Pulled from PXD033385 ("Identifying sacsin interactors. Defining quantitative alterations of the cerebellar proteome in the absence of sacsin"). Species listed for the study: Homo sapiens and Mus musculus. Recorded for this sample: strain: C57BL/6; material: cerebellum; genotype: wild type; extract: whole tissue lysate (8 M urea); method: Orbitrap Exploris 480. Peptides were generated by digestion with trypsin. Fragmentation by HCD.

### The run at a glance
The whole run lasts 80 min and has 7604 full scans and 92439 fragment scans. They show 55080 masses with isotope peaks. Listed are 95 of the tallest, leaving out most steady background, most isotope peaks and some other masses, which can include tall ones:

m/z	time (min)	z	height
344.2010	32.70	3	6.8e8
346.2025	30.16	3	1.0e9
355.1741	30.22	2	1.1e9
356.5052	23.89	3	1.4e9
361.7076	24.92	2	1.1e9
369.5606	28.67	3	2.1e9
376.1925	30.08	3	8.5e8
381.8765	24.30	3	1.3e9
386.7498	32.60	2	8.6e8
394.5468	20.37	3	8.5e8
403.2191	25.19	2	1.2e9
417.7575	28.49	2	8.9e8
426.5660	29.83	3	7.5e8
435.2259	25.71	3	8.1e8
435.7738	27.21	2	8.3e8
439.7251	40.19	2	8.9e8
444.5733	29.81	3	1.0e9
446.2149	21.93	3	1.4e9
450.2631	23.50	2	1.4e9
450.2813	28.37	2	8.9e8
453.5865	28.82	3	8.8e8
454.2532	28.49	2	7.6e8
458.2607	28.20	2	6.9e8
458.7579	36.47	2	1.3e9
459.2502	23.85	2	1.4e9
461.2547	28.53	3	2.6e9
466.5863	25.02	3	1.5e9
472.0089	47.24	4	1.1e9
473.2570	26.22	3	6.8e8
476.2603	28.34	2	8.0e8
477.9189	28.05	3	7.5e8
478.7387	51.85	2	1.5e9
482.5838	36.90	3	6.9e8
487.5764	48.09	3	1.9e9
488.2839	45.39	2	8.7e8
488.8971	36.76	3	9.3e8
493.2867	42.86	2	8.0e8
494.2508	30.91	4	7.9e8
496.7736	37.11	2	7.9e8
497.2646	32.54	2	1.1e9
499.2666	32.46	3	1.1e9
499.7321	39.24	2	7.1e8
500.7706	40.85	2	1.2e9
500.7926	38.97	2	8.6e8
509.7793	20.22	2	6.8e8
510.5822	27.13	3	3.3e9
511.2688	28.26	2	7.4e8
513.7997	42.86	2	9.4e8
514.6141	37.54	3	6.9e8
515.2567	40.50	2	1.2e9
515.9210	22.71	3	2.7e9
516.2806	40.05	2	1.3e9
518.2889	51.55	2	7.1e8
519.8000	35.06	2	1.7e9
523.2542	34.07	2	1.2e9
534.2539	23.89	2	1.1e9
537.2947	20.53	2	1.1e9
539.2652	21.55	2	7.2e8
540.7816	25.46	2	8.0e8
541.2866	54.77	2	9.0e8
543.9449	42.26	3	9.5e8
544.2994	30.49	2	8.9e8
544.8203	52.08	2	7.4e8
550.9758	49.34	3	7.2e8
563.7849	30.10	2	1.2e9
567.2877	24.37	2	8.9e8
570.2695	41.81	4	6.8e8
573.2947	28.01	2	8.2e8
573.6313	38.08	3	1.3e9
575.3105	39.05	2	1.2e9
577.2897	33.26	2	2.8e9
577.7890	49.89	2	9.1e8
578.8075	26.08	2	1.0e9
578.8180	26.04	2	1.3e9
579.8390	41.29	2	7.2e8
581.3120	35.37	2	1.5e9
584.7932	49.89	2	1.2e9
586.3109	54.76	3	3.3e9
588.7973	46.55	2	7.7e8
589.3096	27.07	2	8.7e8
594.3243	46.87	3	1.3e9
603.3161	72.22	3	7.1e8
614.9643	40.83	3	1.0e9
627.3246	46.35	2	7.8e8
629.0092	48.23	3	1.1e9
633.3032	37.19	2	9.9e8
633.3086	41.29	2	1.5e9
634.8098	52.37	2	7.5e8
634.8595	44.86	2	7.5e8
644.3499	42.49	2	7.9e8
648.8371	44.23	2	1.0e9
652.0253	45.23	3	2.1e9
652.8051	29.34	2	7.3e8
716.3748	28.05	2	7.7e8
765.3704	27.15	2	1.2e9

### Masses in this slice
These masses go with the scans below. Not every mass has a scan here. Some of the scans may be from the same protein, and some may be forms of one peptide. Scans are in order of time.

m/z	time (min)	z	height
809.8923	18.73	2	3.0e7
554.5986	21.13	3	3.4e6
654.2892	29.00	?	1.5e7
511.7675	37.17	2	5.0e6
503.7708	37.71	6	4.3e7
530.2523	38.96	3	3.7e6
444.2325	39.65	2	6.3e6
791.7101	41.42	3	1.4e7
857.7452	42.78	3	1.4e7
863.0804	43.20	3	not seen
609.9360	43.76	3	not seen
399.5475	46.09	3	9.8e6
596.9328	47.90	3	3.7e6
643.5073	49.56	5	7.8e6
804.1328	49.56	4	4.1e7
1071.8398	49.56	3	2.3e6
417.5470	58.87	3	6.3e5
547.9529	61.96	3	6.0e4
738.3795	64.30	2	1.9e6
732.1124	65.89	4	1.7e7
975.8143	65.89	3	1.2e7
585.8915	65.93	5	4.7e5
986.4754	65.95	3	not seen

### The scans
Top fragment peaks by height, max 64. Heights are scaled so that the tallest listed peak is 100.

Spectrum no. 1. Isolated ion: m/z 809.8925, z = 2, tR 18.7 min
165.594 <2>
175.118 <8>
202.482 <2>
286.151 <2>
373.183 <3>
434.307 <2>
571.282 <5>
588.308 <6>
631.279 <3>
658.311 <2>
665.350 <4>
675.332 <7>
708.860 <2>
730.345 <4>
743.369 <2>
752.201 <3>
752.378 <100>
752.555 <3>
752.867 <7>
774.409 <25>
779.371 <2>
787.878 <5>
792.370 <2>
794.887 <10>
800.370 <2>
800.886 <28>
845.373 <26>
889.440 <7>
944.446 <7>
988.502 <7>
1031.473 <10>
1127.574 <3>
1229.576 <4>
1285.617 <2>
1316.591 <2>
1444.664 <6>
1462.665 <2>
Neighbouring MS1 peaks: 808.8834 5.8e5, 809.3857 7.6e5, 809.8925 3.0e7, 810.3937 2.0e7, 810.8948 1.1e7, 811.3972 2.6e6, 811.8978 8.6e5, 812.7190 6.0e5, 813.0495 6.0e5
Fragment annotation:
y1+ +R	175.12
y5+	588.31
y6+ +S	675.33
y7+ +V	774.41
y8+ +D	889.44
y9+ +V	988.50
y12++ +GQR	665.35
y13++ +S	708.86
y14++ +S	752.38
b6+	631.28
b7+ +V	730.35
b8+ +D	845.37
b9+ +V	944.45
b10+ +S	1031.47
b12+ +PT	1229.58
b13+ +S	1316.59
b14+ +Q	1444.66
y2-NH3+	286.15
y3-NH3+	373.18
y5-NH3+	571.28
y6-NH3+	658.31
y10-NH3+	1127.57
y14-H2O++	743.37
p-H2O++	800.89
Peptide candidates: {"DSSGQRVDVSPTSQR": "secure"}
Protein: Aconitate hydratase, mitochondrial (Aco2, Q99KI0)

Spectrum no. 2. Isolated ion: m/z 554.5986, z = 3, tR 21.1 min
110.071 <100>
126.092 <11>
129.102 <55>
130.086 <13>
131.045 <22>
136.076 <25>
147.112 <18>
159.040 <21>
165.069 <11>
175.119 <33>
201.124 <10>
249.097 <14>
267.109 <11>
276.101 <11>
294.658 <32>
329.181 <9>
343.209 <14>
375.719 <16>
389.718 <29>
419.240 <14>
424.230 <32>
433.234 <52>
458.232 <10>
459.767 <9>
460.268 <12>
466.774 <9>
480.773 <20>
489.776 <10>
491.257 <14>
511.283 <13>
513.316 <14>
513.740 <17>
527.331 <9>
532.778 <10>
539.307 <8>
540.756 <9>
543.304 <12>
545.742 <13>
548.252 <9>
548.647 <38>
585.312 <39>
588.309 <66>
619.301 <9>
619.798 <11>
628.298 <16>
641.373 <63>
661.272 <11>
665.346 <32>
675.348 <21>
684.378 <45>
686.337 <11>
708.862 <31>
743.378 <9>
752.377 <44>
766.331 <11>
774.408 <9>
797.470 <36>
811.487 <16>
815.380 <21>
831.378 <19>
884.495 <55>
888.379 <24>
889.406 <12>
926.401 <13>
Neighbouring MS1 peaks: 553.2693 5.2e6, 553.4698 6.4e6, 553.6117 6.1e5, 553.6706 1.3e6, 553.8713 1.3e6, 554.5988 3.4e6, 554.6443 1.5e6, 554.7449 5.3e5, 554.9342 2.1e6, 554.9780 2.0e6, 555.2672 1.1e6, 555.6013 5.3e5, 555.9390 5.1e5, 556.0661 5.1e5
Against scan 1, the neutral mass is about 43.00 Da heavier. Recurring here: that scan's y1+, y5+, y7+, y12++, y13++ and y14++. Shifted by that mass: that scan's b8+ to 888.38.
Fragment annotation:
y1+ +R	175.12
y4+ +TSQ	491.26
y5+ +P	588.31
y5++	294.66
y7+ +VS	774.41
y12++	665.35
y13++ +S	708.86
y14++ +S	752.38
b1+ +(+43.01)-D	159.04
b8+	888.38
y14-H2O++	743.38
a1+	131.05
Peptide candidates: {"(+43.01)-DSSGQRVDVSPTSQR": "probable"}
Protein: Aconitate hydratase, mitochondrial (Aco2, Q99KI0)

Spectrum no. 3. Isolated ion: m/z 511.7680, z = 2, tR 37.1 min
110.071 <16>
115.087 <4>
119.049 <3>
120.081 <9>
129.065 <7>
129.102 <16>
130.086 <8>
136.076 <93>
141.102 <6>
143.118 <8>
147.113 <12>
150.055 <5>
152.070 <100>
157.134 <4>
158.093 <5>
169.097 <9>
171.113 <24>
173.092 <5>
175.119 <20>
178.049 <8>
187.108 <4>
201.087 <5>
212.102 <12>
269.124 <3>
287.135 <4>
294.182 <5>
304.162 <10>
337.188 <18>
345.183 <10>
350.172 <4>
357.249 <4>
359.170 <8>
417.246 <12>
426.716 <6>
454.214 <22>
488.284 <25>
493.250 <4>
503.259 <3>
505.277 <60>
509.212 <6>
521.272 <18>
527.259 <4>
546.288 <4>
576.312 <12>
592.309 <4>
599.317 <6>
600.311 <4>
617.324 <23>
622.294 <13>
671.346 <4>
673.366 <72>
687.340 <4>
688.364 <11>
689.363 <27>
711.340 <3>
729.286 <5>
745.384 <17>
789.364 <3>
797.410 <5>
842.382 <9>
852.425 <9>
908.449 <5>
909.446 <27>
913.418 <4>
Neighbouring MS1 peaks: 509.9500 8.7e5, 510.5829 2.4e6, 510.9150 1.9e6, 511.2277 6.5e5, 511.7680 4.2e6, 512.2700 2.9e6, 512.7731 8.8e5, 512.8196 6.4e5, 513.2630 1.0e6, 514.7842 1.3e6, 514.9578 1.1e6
Fragment annotation:
y1+ +K	147.11
y2+ +F	294.18
y4+ +P(+15.99)N	521.27
y5+ +A	592.31
y6+ +P	689.36
y6++	345.18
y7+ +Y	852.43
y7++	426.72
y8+ +G	909.45
b2+ +IG	171.11
y1-H2O+	129.10
y1-NH3+	130.09
b7-H2O+	711.34
a2+	143.12
p-NH3++	503.26
F immonium	120.08
Y immonium	136.08
Peptide candidates: {"IGYPAP(+15.99)NFK": "uncertain", "IGYP(+15.99)APNFK": "outside chance"}
The doubt is over which residue is modified.
Protein: Peroxiredoxin-1 (Prdx1, P35700), if the peptide is right

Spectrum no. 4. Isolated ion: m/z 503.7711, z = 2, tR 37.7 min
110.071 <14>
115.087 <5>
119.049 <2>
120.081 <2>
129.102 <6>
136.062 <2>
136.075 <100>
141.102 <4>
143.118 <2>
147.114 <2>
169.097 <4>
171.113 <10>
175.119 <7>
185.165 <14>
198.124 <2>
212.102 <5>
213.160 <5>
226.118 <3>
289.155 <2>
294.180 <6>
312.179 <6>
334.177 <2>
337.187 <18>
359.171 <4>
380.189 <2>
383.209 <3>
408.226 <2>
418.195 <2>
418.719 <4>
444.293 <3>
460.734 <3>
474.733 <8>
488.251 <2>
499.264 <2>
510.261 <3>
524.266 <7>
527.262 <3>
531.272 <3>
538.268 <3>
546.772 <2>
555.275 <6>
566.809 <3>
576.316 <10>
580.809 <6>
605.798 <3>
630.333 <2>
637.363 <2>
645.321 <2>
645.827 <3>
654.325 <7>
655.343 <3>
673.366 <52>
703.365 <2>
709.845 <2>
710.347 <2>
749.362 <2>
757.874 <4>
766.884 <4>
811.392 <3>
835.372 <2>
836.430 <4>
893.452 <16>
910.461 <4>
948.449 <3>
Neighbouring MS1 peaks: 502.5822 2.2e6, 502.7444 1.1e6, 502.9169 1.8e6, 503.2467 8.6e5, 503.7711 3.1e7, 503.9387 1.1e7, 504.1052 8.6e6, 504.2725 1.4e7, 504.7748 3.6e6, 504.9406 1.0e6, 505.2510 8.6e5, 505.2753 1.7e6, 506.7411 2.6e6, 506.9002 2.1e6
Fragment annotation:
y1+ +K	147.11
y2+ +F	294.18
y3+ +N	408.23
y5+ +AP	576.32
y6+ +P	673.37
y6++	337.19
y7+ +Y	836.43
y7++	418.72
y8+ +G	893.45
b2+ +IG	171.11
b3+ +Y	334.18
y1-H2O+	129.10
y4-NH3+	488.25
a2+	143.12
int PA-CO	141.10
int PA	169.10
int PN	212.10
int PNF	359.17
int PAPNF	527.26
F immonium	120.08
Y immonium	136.08
Peptide candidates: {"IGYPAPNFK": "secure"}
Protein: Peroxiredoxin-1 (Prdx1, P35700)

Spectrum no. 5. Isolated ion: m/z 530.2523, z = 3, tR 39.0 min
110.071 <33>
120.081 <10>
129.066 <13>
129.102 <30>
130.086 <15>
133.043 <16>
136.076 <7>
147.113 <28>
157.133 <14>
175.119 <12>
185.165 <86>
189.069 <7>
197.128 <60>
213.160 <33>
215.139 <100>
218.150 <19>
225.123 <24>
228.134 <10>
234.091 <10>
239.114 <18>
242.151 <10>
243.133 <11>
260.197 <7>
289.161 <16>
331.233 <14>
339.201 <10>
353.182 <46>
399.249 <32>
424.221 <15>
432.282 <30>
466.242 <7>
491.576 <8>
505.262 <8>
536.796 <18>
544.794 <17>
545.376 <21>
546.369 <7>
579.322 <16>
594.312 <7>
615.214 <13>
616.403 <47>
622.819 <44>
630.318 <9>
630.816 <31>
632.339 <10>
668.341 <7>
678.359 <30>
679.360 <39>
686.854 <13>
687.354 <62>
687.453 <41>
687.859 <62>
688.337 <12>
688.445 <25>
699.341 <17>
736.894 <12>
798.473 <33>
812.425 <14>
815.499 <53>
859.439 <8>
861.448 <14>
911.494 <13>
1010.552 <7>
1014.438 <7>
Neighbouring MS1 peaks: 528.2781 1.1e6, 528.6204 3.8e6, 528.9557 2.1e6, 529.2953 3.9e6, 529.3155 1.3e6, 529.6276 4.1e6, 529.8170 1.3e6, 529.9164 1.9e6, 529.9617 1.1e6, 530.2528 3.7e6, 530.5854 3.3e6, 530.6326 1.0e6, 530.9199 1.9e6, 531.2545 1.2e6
Fragment annotation:
y1+ +K	147.11
y2+ +L	260.20
y5+ +GPW(+31.99)	632.34
y8+ +SAA	861.45
b5+	615.21
b10+	1014.44
y1-H2O+	129.10
y1-NH3+	130.09
a1+	133.04
a2+	234.09
H immonium	110.07
Peptide candidates: {"C(+57.02)TTDHISAAGPW(+31.99)LK": "uncertain"}
Protein: Aconitate hydratase, mitochondrial (Aco2, Q99KI0), if the peptide is right

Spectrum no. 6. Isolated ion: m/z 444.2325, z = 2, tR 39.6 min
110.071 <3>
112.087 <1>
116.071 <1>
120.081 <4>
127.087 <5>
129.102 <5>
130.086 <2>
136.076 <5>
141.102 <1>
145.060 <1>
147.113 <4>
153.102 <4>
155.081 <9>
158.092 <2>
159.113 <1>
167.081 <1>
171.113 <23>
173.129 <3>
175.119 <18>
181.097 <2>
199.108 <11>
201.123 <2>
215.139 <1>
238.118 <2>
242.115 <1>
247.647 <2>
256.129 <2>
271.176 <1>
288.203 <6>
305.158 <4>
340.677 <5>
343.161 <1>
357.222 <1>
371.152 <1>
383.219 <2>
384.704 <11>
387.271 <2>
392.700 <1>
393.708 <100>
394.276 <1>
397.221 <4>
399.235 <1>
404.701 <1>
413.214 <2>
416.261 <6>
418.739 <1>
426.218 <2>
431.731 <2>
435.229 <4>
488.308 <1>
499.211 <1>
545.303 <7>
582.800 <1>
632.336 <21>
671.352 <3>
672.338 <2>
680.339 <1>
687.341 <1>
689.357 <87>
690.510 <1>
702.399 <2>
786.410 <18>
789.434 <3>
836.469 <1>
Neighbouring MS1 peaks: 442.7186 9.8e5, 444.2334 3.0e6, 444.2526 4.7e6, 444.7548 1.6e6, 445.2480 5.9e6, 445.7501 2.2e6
Fragment annotation:
y1+ +R	175.12
y2+ +I	288.20
y3+ +Q	416.26
y4+ +E	545.30
y5+ +S	632.34
y6+ +G	689.36
y7+ +P	786.41
y7++	393.71
b2+ +TP	199.11
b3+ +G	256.13
b4+ +S	343.16
y1-NH3+	158.09
y2-NH3+	271.18
y3-NH3+	399.24
y6-H2O+	671.35
y7-H2O++	384.70
b2-H2O+	181.10
b3-H2O+	238.12
a2+	171.11
p-H2O++	435.23
int PG-CO	127.09
int GS	145.06
int PG	155.08
int PGS	242.12
int PGSEQ	499.21
R-NH3 immonium	112.09
Peptide candidates: {"TPGSEQIR": "secure"}
Protein: Aconitate hydratase, mitochondrial (Aco2, Q99KI0)

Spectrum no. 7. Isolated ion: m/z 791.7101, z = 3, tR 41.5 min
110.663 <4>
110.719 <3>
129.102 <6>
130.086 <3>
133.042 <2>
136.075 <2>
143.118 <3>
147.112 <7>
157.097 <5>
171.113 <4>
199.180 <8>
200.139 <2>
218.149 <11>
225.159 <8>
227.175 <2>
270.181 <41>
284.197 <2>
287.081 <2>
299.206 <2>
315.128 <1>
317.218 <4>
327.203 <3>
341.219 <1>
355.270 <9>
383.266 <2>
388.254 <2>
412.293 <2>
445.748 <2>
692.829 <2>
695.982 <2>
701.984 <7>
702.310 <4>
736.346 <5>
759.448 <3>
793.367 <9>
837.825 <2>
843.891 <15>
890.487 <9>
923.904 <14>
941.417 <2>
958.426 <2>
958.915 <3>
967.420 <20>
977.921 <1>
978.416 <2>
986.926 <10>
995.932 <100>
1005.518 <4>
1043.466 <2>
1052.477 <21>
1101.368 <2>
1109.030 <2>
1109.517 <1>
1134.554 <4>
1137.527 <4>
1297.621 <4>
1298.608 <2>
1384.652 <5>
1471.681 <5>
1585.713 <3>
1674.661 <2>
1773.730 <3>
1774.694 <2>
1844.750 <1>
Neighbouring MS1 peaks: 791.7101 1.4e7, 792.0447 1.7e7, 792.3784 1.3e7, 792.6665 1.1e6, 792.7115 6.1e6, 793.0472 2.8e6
Fragment annotation:
y1+ +K	147.11
y2+ +A	218.15
y3+ +V	317.22
y4+ +A	388.25
y8+	759.45
y9+ +M	890.49
y9++	445.75
y10+ +D	1005.52
y11+ +E	1134.55
y12+ +Y	1297.62
y13+ +S	1384.65
y13++	692.83
y14+ +S	1471.68
y14++	736.35
y15+ +N	1585.71
y15++	793.37
y16++ +T	843.89
y17++ +C(+57.02)	923.90
y18++ +S	967.42
y19++ +G	995.93
y20++ +I	1052.48
y20+++	701.98
y22++ +GL	1137.53
b2+ +VG	157.10
b3+ +L	270.18
b4+ +I	383.27
y1-NH3+	130.09
y2-H2O+	200.14
y3-H2O+	299.21
y18-NH3++	958.92
y19-H2O++	986.93
y20-H2O++	1043.47
a2+	129.10
a4+	355.27
int GL-CO	143.12
int GL	171.11
int LI-CO	199.18
int LI	227.18
int GLI	284.20
int GLIG	341.22
C(cam) immonium	133.04
Y immonium	136.08
Peptide candidates: {"VGLIGSC(+57.02)TNSSYEDMGRSAAVAK": "secure"}
Protein: Aconitate hydratase, mitochondrial (Aco2, Q99KI0)

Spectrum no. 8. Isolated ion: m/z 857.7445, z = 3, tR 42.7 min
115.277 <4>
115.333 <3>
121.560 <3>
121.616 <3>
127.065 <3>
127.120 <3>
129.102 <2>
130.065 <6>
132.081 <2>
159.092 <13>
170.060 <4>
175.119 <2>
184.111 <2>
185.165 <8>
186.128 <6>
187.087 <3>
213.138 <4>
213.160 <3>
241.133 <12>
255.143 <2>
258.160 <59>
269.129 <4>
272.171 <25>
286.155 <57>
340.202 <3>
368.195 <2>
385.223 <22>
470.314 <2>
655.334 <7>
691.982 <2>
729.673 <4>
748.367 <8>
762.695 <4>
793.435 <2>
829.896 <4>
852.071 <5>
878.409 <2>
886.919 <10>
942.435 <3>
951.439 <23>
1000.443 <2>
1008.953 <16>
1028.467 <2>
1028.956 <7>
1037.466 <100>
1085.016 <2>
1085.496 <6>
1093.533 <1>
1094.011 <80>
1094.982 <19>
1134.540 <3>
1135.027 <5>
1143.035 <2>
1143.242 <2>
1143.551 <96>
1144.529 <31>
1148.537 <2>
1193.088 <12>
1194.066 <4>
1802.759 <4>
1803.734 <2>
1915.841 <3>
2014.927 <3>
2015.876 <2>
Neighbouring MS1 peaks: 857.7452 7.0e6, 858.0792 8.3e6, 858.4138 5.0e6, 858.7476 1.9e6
Fragment annotation:
y1+ +R	175.12
y2+ +P	272.17
y7+	793.44
y12++	655.33
y14++ +GE	748.37
y15++ +Y	829.90
y16++ +N	886.92
y17++ +E	951.44
y18++ +D	1008.95
y19++ +G	1037.47
y20++ +I	1094.01
y20+++	729.67
y21++ +V	1143.55
y21+++	762.70
b2+ +WV	286.16
b3+ +V	385.22
b17+	1915.84
y2-NH3+	255.14
y16-NH3++	878.41
y17-H2O++	942.44
y18-NH3++	1000.44
y19-H2O++	1028.47
y19-NH3++	1028.96
y20-NH3++	1085.50
y21-H2O++	1134.54
y21-NH3++	1135.03
a2+	258.16
p-NH3+++	852.07
int VI-CO	185.17
int VI	213.16
W immonium	159.09
Peptide candidates: {"WVVIGDENYGEGSSREHAALEPR": "secure"}
Protein: Aconitate hydratase, mitochondrial (Aco2, Q99KI0)

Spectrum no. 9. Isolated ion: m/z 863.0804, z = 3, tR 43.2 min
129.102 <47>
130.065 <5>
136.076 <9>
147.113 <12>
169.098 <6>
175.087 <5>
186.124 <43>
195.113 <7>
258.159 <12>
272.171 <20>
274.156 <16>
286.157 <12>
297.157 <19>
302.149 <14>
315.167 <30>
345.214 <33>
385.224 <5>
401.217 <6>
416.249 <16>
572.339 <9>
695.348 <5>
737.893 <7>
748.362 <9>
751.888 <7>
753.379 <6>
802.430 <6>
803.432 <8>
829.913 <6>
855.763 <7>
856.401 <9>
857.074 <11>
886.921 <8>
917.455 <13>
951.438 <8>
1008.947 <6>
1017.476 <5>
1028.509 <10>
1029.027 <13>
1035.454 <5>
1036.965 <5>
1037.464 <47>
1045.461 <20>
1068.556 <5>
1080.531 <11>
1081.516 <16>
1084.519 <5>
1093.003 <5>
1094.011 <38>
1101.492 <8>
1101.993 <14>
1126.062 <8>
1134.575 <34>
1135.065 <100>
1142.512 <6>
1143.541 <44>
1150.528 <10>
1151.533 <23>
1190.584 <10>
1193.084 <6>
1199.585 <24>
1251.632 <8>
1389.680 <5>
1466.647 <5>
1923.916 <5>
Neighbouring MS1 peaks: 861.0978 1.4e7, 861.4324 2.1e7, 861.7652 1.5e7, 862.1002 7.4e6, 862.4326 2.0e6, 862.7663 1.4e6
Fragment annotation: none
Peptide candidates: no confident match

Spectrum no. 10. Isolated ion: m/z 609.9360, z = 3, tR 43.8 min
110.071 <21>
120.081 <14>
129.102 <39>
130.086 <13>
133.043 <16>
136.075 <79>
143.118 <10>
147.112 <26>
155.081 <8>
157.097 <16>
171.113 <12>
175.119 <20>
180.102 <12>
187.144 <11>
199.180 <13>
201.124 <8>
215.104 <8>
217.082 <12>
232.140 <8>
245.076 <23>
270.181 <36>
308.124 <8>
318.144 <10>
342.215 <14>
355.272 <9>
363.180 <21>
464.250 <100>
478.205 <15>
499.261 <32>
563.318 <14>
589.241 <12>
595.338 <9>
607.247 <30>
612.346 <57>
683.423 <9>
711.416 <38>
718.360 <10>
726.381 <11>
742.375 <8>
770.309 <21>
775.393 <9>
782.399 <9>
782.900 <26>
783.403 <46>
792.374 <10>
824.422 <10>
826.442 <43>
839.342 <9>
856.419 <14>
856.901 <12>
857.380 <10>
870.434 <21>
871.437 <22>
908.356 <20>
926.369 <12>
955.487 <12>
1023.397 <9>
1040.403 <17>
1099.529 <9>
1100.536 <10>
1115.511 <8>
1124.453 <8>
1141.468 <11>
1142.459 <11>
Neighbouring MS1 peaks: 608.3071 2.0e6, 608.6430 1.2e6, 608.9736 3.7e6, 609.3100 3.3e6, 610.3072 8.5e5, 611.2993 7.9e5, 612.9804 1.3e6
Relative to scan 7, this peptide measures about 545.32 Da lighter. The peaks in common include that scan's b2+ and b3+. Shifted by that mass: that scan's y13+ to 839.34 (y7+ here), y14+ to 926.37 (y8+ here), y15+ to 1040.40 (y9+ here).
Fragment annotation:
y1+ +R	175.12
y2+ +G	232.14
y3+ +M	363.18
y4+ +D	478.21
y5+ +E	607.25
y6+ +Y	770.31
y7+ +S(-18.01)	839.34
y8+ +S	926.37
y9+ +N	1040.40
y10+ +T	1141.47
b2+ +VG	157.10
b3+ +L	270.18
y5-H2O+	589.24
y8-H2O+	908.36
y9-NH3+	1023.40
y10-NH3+	1124.45
a2+	129.10
C(cam) immonium	133.04
Y immonium	136.08
Peptide candidates: {"VGLIGSC(+57.02)TNSS(-18.01)YEDMGR": "favoured", "VGLIGSC(+57.02)TNS(-18.01)SYEDMGR": "outside chance"}
The doubt is over which residue is modified.
Protein: Aconitate hydratase, mitochondrial (Aco2, Q99KI0)

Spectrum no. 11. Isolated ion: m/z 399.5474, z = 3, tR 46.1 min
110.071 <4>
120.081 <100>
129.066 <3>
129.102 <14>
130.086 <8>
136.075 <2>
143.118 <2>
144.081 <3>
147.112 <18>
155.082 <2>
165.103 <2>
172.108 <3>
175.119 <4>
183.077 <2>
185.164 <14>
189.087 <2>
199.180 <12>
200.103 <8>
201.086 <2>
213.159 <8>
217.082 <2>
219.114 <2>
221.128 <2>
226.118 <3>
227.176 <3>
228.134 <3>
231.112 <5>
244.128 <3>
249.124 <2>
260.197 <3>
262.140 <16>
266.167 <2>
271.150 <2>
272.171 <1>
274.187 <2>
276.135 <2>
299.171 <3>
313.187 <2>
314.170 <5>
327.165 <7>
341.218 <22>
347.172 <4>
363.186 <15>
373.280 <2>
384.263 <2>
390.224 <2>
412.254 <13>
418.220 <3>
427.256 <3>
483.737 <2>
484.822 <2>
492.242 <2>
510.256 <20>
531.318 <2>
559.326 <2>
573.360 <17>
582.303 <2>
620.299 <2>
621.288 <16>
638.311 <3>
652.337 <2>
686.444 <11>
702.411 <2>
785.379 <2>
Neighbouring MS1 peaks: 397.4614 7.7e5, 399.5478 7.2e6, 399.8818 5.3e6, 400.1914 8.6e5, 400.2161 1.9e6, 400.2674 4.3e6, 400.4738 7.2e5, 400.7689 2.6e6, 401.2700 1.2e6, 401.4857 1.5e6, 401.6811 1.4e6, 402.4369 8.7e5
Fragment annotation:
y1+ +K	147.11
y2+ +D	262.14
y3+ +T	363.19
y4+ +F	510.26
y5+ +Q	638.31
y6+ +F	785.38
b2+ +LV	213.16
b3+ +Q	341.22
b4+ +A	412.25
b5+ +F	559.33
y1-H2O+	129.10
y1-NH3+	130.09
y2-H2O+	244.13
y4-H2O+	492.24
y5-H2O+	620.30
y5-NH3+	621.29
y8-H2O++	483.74
a2+	185.16
int QA-CO	172.11
int TD-CO	189.09
int QA	200.10
int TD	217.08
int AF	219.11
int FT-CO	221.13
int VQ	228.13
int FT-H2O	231.11
int FT	249.12
int FQ	276.14
int VQA	299.17
int QAF	347.17
F immonium	120.08
Peptide candidates: {"LVQAFQFTDK": "secure"}
Protein: Peroxiredoxin-1 (Prdx1, P35700)

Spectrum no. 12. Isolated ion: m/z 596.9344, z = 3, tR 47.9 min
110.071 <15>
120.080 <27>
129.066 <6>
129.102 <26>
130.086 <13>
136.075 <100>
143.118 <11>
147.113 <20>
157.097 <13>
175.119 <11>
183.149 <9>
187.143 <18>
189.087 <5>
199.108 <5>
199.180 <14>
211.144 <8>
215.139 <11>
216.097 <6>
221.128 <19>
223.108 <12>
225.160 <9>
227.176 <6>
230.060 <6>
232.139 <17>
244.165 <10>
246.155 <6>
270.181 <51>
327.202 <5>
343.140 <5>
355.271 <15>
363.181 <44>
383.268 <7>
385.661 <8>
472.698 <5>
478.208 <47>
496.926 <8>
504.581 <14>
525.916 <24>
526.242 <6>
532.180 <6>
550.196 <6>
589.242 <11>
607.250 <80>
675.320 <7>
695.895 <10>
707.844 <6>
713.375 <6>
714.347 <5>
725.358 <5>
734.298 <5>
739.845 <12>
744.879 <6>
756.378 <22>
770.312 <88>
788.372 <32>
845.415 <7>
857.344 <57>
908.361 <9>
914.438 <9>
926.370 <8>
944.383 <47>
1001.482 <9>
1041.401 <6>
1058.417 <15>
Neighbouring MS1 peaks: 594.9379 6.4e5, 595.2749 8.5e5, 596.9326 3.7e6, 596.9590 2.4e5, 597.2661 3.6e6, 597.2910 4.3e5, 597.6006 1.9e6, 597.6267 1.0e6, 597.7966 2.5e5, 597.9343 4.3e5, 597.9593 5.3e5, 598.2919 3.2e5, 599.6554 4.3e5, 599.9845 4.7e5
Compared with scan 7, this peptide measures about 584.33 Da lighter. Shared peaks include scan 7's b2+, b3+ and b4+. Shifted by that mass: that scan's y8+ to 175.12 (y1+ here).
Fragment annotation:
y1+ +R	175.12
y2+ +G	232.14
y3+ +M	363.18
y4+ +D	478.21
y5+ +E	607.25
y6+ +Y	770.31
y6++	385.66
y7+ +S	857.34
y8+ +S	944.38
y8++	472.70
y9+ +N	1058.42
b2+ +VG	157.10
b3+ +L	270.18
b4+ +I	383.27
b9+	845.42
y5-H2O+	589.24
y8-H2O+	926.37
y9-NH3+	1041.40
b10-H2O+	914.44
a2+	129.10
a4+	355.27
int LI-CO	199.18
int TN	216.10
int LI	227.18
Y immonium	136.08
Peptide candidates: {"VGLIGSCTNSSYEDMGR": "secure"}
Protein: Aconitate hydratase, mitochondrial (Aco2, Q99KI0)

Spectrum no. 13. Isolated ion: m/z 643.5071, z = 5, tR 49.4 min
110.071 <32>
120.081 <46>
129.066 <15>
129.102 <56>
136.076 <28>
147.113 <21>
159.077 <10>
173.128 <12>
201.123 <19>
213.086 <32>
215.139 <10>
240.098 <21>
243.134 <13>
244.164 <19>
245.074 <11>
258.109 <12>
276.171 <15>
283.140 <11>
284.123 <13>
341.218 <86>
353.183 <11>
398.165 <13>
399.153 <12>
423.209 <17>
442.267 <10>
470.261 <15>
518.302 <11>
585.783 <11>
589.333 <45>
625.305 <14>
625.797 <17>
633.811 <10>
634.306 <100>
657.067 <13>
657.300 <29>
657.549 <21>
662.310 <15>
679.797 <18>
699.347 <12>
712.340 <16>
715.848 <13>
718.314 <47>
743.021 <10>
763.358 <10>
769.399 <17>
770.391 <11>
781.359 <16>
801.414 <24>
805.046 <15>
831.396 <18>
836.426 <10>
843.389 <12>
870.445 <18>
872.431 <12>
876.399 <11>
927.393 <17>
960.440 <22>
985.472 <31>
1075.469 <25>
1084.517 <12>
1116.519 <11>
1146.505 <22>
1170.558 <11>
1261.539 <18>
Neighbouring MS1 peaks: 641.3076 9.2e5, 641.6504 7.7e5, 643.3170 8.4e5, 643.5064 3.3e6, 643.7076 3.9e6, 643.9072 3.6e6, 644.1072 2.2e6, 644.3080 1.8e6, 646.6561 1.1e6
Fragment annotation:
y1+ +K	147.11
y2+ +P	244.16
y3+ +P	341.22
y6+ +YQH	769.40
y7+ +T	870.45
y8+ +D	985.47
y10+ +GQ	1170.56
y10++	585.78
y11++ +P	634.31
y11+++	423.21
y17+++	662.31
y19+++ +EL	743.02
y20+++ +D	781.36
y21+++ +A	805.05
y22+++ +D	843.39
b2+ +FK	276.17
b4+ +LE	518.30
b5+ +A	589.33
b7+ +PD	801.41
b10+ +ADE	1116.52
y1-H2O+	129.10
y11-H2O++	625.31
y11-NH3++	625.80
int PD	213.09
int LE-CO	215.14
int LE	243.13
int DE	245.07
int PGQ	283.14
int APD	284.12
int DPGQ	398.17
int PDAD	399.15
int KLEA	442.27
int PRSDFD	718.31
H immonium	110.07
F immonium	120.08
Y immonium	136.08
Peptide candidates: {"FKLEAPDADELPRSDFDPGQDTYQHPPK": "secure"}
Protein: Aconitate hydratase, mitochondrial (Aco2, Q99KI0)

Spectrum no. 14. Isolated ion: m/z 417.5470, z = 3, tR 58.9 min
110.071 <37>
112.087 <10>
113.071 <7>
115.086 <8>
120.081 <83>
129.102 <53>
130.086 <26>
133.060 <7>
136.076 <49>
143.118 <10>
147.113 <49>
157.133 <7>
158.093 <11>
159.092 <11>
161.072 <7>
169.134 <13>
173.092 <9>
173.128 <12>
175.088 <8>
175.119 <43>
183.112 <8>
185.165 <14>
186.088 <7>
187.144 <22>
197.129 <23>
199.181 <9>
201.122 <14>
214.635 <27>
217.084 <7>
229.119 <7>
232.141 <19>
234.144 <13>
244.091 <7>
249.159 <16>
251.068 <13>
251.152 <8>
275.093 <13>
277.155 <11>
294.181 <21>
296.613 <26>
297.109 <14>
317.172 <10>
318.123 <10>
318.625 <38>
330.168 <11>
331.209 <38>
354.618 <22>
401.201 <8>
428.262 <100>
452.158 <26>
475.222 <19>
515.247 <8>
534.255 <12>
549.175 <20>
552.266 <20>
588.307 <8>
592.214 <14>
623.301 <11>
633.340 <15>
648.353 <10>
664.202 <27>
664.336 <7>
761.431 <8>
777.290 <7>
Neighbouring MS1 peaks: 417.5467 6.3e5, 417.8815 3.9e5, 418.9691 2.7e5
Fragment annotation:
y1+ +K	147.11
y2+ +F	294.18
y4+ +EE	552.27
y5+ +A	623.30
b2+ +TD	217.08
b3+ +I	330.17
b4+ +A	401.20
b5+ +N	515.25
y1-H2O+	129.10
y1-NH3+	130.09
y2-NH3+	277.16
y4-H2O+	534.26
F immonium	120.08
Peptide candidates: {"TDIANLAEEFK": "secure"}
Protein: Aconitate hydratase, mitochondrial (Aco2, Q99KI0)

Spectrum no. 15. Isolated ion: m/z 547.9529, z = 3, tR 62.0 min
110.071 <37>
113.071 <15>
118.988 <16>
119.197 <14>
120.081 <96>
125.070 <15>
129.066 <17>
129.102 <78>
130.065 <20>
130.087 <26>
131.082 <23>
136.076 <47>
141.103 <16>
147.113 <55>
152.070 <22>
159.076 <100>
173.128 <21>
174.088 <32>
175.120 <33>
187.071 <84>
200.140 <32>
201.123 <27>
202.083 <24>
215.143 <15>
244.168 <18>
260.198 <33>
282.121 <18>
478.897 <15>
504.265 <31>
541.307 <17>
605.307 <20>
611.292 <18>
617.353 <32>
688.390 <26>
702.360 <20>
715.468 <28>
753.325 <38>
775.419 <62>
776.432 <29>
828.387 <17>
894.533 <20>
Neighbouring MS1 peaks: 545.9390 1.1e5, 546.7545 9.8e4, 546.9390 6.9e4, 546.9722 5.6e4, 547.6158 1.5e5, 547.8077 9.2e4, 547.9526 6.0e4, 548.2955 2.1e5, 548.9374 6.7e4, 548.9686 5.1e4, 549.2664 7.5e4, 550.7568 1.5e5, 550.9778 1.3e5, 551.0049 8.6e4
Fragment annotation: none
Peptide candidates: not identified

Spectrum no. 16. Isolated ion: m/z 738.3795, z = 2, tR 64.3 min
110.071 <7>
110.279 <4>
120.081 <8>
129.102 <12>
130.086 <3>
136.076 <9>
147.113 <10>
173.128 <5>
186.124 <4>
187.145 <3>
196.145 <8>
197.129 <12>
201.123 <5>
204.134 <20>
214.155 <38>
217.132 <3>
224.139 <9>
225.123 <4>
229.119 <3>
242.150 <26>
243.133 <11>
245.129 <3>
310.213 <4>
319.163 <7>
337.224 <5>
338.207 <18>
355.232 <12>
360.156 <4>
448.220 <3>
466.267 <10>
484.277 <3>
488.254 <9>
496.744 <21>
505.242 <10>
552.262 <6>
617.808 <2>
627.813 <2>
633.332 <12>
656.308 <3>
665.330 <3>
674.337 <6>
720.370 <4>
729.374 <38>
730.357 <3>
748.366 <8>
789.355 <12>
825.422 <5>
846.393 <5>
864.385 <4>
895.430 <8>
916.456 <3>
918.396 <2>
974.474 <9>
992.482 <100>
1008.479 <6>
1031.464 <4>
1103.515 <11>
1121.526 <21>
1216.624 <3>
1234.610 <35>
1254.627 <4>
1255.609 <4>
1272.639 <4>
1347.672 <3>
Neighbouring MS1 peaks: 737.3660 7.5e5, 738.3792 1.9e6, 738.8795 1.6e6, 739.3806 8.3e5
Fragment annotation:
y1+ +K	147.11
y2+ +G	204.13
y3+ +D	319.16
y4+ +W	505.24
y5+ +K	633.33
y6+ +D	748.37
y7+ +F	895.43
y7++	448.22
y8+ +P	992.48
y8++	496.74
y9+ +E	1121.53
y10+ +L	1234.61
y10++	617.81
b2+ +QL	242.15
b3+ +L	355.23
b4+ +E	484.28
b10+	1272.64
b11++ +G	665.33
y1-H2O+	129.10
y1-NH3+	130.09
y2-H2O+	186.12
y6-H2O+	730.36
y8-H2O+	974.47
y9-H2O+	1103.52
y9-H2O++	552.26
b2-H2O+	224.14
b2-NH3+	225.12
b3-H2O+	337.22
b3-NH3+	338.21
b4-H2O+	466.27
b7-H2O+	825.42
b10-H2O+	1254.63
b10-NH3+	1255.61
b10-H2O++	627.81
a2+	214.16
p-H2O++	729.37
int PF-CO	217.13
int LE	243.13
int PF	245.13
int PFD	360.16
int PFDK	488.25
int PFDKWD	789.36
F immonium	120.08
Peptide candidates: {"QLLEPFDKWDGK": "secure"}
Protein: Aconitate hydratase, mitochondrial (Aco2, Q99KI0)

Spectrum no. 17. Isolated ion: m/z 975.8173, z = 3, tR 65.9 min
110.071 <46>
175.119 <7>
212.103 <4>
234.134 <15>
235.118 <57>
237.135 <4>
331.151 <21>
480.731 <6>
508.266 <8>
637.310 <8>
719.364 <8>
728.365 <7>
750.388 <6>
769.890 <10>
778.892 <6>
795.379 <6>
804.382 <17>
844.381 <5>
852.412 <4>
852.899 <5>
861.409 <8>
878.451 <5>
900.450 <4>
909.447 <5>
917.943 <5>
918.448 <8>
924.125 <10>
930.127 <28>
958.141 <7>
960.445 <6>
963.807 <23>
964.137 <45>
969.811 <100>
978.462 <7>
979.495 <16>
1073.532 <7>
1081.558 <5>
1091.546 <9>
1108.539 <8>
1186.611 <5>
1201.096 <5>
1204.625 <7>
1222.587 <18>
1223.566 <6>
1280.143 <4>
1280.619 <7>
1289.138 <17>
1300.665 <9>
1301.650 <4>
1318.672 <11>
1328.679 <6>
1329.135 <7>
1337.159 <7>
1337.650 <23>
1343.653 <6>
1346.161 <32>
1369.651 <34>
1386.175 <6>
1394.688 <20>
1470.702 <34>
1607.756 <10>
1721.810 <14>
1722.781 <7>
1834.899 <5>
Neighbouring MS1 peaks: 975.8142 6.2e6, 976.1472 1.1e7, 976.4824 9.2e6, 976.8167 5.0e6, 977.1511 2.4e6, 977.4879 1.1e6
Fragment annotation:
y1+ +R	175.12
y3+ +WF	508.27
y4+ +E	637.31
y5+ +I	750.39
y6+ +Q	878.45
y7+ +T	979.50
y8+ +E	1108.54
y9+ +N	1222.59
y10+ +F	1369.65
y11+ +T	1470.70
y12+ +H	1607.76
y12++	804.38
y13+ +N	1721.81
y13++	861.41
y14+ +L	1834.90
y14++	917.94
y17++ +TIL	1081.56
y21++	1289.14
y22++ +N	1346.16
y23++ +P	1394.69
y23+++	930.13
b2+ +HP	235.12
b9+	978.46
b10+ +L	1091.55
b11+ +L	1204.63
b12+ +N	1318.67
b13++ +H	728.37
b14++ +T	778.89
b16++ +FN	909.45
y12-H2O++	795.38
y13-NH3++	852.90
y21-H2O++	1280.14
y21-NH3++	1280.62
y22-H2O++	1337.16
y22-NH3++	1337.65
y23-NH3++	1386.18
b3-H2O+	331.15
b9-H2O+	960.45
b9-H2O++	480.73
b10-H2O+	1073.53
b11-H2O+	1186.61
b12-H2O+	1300.67
b12-NH3+	1301.65
b13-H2O++	719.36
b14-H2O++	769.89
b16-H2O++	900.45
p-H2O+++	969.81
int PN	212.10
H immonium	110.07
y14++ isotope	918.45
Peptide candidates: {"HPNGTQETILLNHTFNETQIEWFR": "secure"}
Protein: Aconitate hydratase, mitochondrial (Aco2, Q99KI0)

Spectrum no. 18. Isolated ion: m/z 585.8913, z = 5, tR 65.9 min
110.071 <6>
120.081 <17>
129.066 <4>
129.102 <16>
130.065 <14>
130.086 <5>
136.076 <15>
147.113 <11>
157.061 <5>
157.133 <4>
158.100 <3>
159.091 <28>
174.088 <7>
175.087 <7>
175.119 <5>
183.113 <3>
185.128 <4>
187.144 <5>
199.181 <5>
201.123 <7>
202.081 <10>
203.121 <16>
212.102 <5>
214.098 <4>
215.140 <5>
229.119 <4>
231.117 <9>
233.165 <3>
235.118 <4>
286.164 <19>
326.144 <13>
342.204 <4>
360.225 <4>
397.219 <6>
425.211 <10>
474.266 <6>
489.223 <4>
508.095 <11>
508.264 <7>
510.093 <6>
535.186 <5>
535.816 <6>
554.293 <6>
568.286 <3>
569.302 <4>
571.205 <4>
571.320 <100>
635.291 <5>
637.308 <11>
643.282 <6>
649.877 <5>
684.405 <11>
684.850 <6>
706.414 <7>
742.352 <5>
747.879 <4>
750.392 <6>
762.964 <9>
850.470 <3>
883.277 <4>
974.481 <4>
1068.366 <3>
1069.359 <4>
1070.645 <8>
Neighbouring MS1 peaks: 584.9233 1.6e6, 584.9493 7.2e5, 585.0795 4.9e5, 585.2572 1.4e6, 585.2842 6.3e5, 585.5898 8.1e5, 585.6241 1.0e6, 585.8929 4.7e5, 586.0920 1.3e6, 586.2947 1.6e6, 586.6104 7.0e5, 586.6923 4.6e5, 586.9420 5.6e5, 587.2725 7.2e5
Same neutral mass as scan 17, in a different charge state and at about the same time. Recurring here: scan 17's b2+, y1+, y3+, y4+ and y5+.
Fragment annotation:
y1+ +R	175.12
y3+ +WF	508.26
y4+ +E	637.31
y5+ +I	750.39
y15++	974.48
b2+ +HP	235.12
b3++ +N	175.09
b6+ +GTQ	635.29
b5-H2O+	489.22
H immonium	110.07
F immonium	120.08
W immonium	159.09
Peptide candidates: {"HPNGTQETILLNHTFNETQIEWFR": "probable"}
Protein: Aconitate hydratase, mitochondrial (Aco2, Q99KI0)

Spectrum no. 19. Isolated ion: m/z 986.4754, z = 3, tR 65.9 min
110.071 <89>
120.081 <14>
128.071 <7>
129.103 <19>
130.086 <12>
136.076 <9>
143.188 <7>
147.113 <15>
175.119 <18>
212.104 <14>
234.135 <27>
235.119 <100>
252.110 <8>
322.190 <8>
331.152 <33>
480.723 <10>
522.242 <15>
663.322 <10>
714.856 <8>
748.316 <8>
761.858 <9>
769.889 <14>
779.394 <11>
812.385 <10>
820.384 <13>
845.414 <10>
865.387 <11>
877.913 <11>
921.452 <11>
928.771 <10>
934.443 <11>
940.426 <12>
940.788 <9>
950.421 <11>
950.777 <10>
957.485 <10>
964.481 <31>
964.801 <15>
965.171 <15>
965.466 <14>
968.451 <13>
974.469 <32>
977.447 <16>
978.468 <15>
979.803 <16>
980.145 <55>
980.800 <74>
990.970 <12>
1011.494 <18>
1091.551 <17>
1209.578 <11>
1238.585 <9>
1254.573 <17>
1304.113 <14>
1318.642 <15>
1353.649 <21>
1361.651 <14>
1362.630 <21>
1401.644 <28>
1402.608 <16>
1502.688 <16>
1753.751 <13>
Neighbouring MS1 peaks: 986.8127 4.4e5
Relative to scan 17, the neutral mass is about 31.97 Da heavier. The peaks in common include that scan's b2+, b9+, b10+ and y1+. Moved by the same mass, divided by the ion's charge: that scan's y9+ to 1254.57, y10+ to 1401.64, y11+ to 1502.69, y12++ to 820.38, y23+++ to 940.79.
Fragment annotation:
y1+ +R	175.12
y2+ +F	322.19
y7+	1011.49
y9+ +NE	1254.57
y10+ +F	1401.64
y11+ +T	1502.69
y12++ +H	820.38
y23+++	940.79
b2+ +HP	235.12
b8+	865.39
b9+ +I	978.47
b10+ +L	1091.55
b21++	1209.58
b22++ +W(+31.99)	1318.64
y22-NH3++	1353.65
b3-H2O+	331.15
b9-H2O++	480.72
b14-H2O++	769.89
b17-NH3++	965.47
p-NH3+++	980.80
int PN	212.10
int NH	252.11
H immonium	110.07
F immonium	120.08
Peptide candidates: {"HPNGTQETILLNHTFNETQIEW(+31.99)FR": "probable"}
Protein: Aconitate hydratase, mitochondrial (Aco2, Q99KI0)

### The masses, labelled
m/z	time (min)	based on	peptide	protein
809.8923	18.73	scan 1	DSSGQRVDVSPTSQR	Aco2
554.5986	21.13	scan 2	(+43.01)-DSSGQRVDVSPTSQR	Aco2
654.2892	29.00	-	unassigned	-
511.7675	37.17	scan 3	IGYPAP(+15.99)NFK (only a guess)	Prdx1, if the peptide is right
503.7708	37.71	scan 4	IGYPAPNFK	Prdx1
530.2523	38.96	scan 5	C(+57.02)TTDHISAAGPW(+31.99)LK (only a guess)	Aco2, if the peptide is right
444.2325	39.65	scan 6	TPGSEQIR	Aco2
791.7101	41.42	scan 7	VGLIGSC(+57.02)TNSSYEDMGRSAAVAK	Aco2
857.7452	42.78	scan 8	WVVIGDENYGEGSSREHAALEPR	Aco2
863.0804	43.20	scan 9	unassigned	-
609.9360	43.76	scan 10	VGLIGSC(+57.02)TNSS(-18.01)YEDMGR (site uncertain)	Aco2
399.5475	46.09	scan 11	LVQAFQFTDK	Prdx1
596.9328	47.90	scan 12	VGLIGSCTNSSYEDMGR	Aco2
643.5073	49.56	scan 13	FKLEAPDADELPRSDFDPGQDTYQHPPK	Aco2
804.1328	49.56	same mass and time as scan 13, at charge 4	FKLEAPDADELPRSDFDPGQDTYQHPPK	Aco2
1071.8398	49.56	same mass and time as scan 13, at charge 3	FKLEAPDADELPRSDFDPGQDTYQHPPK	Aco2
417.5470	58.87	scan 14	TDIANLAEEFK	Aco2
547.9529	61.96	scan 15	unassigned	-
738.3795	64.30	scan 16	QLLEPFDKWDGK	Aco2
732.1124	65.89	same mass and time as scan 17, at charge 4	HPNGTQETILLNHTFNETQIEWFR	Aco2
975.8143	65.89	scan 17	HPNGTQETILLNHTFNETQIEWFR	Aco2
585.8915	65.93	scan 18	HPNGTQETILLNHTFNETQIEWFR	Aco2
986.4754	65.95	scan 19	HPNGTQETILLNHTFNETQIEW(+31.99)FR	Aco2

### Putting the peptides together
- Scans 1, 2, 6, 7, 8, 10, 12, 13, 14, 16, 17, 18 and 19: 9 peptides of Aconitate hydratase, mitochondrial (Aco2, Q99KI0). These scans cover residues 313-323, 379-401, 417-424, 522-564, 566-577, 657-679 and 744-767 of its 780 residues. Scan 5 may belong here too.
- Scans 4 and 11: 2 peptides of Peroxiredoxin-1 (Prdx1, P35700). These scans cover residues 8-16 and 159-168 of its 199 residues. Scan 3 may belong here too.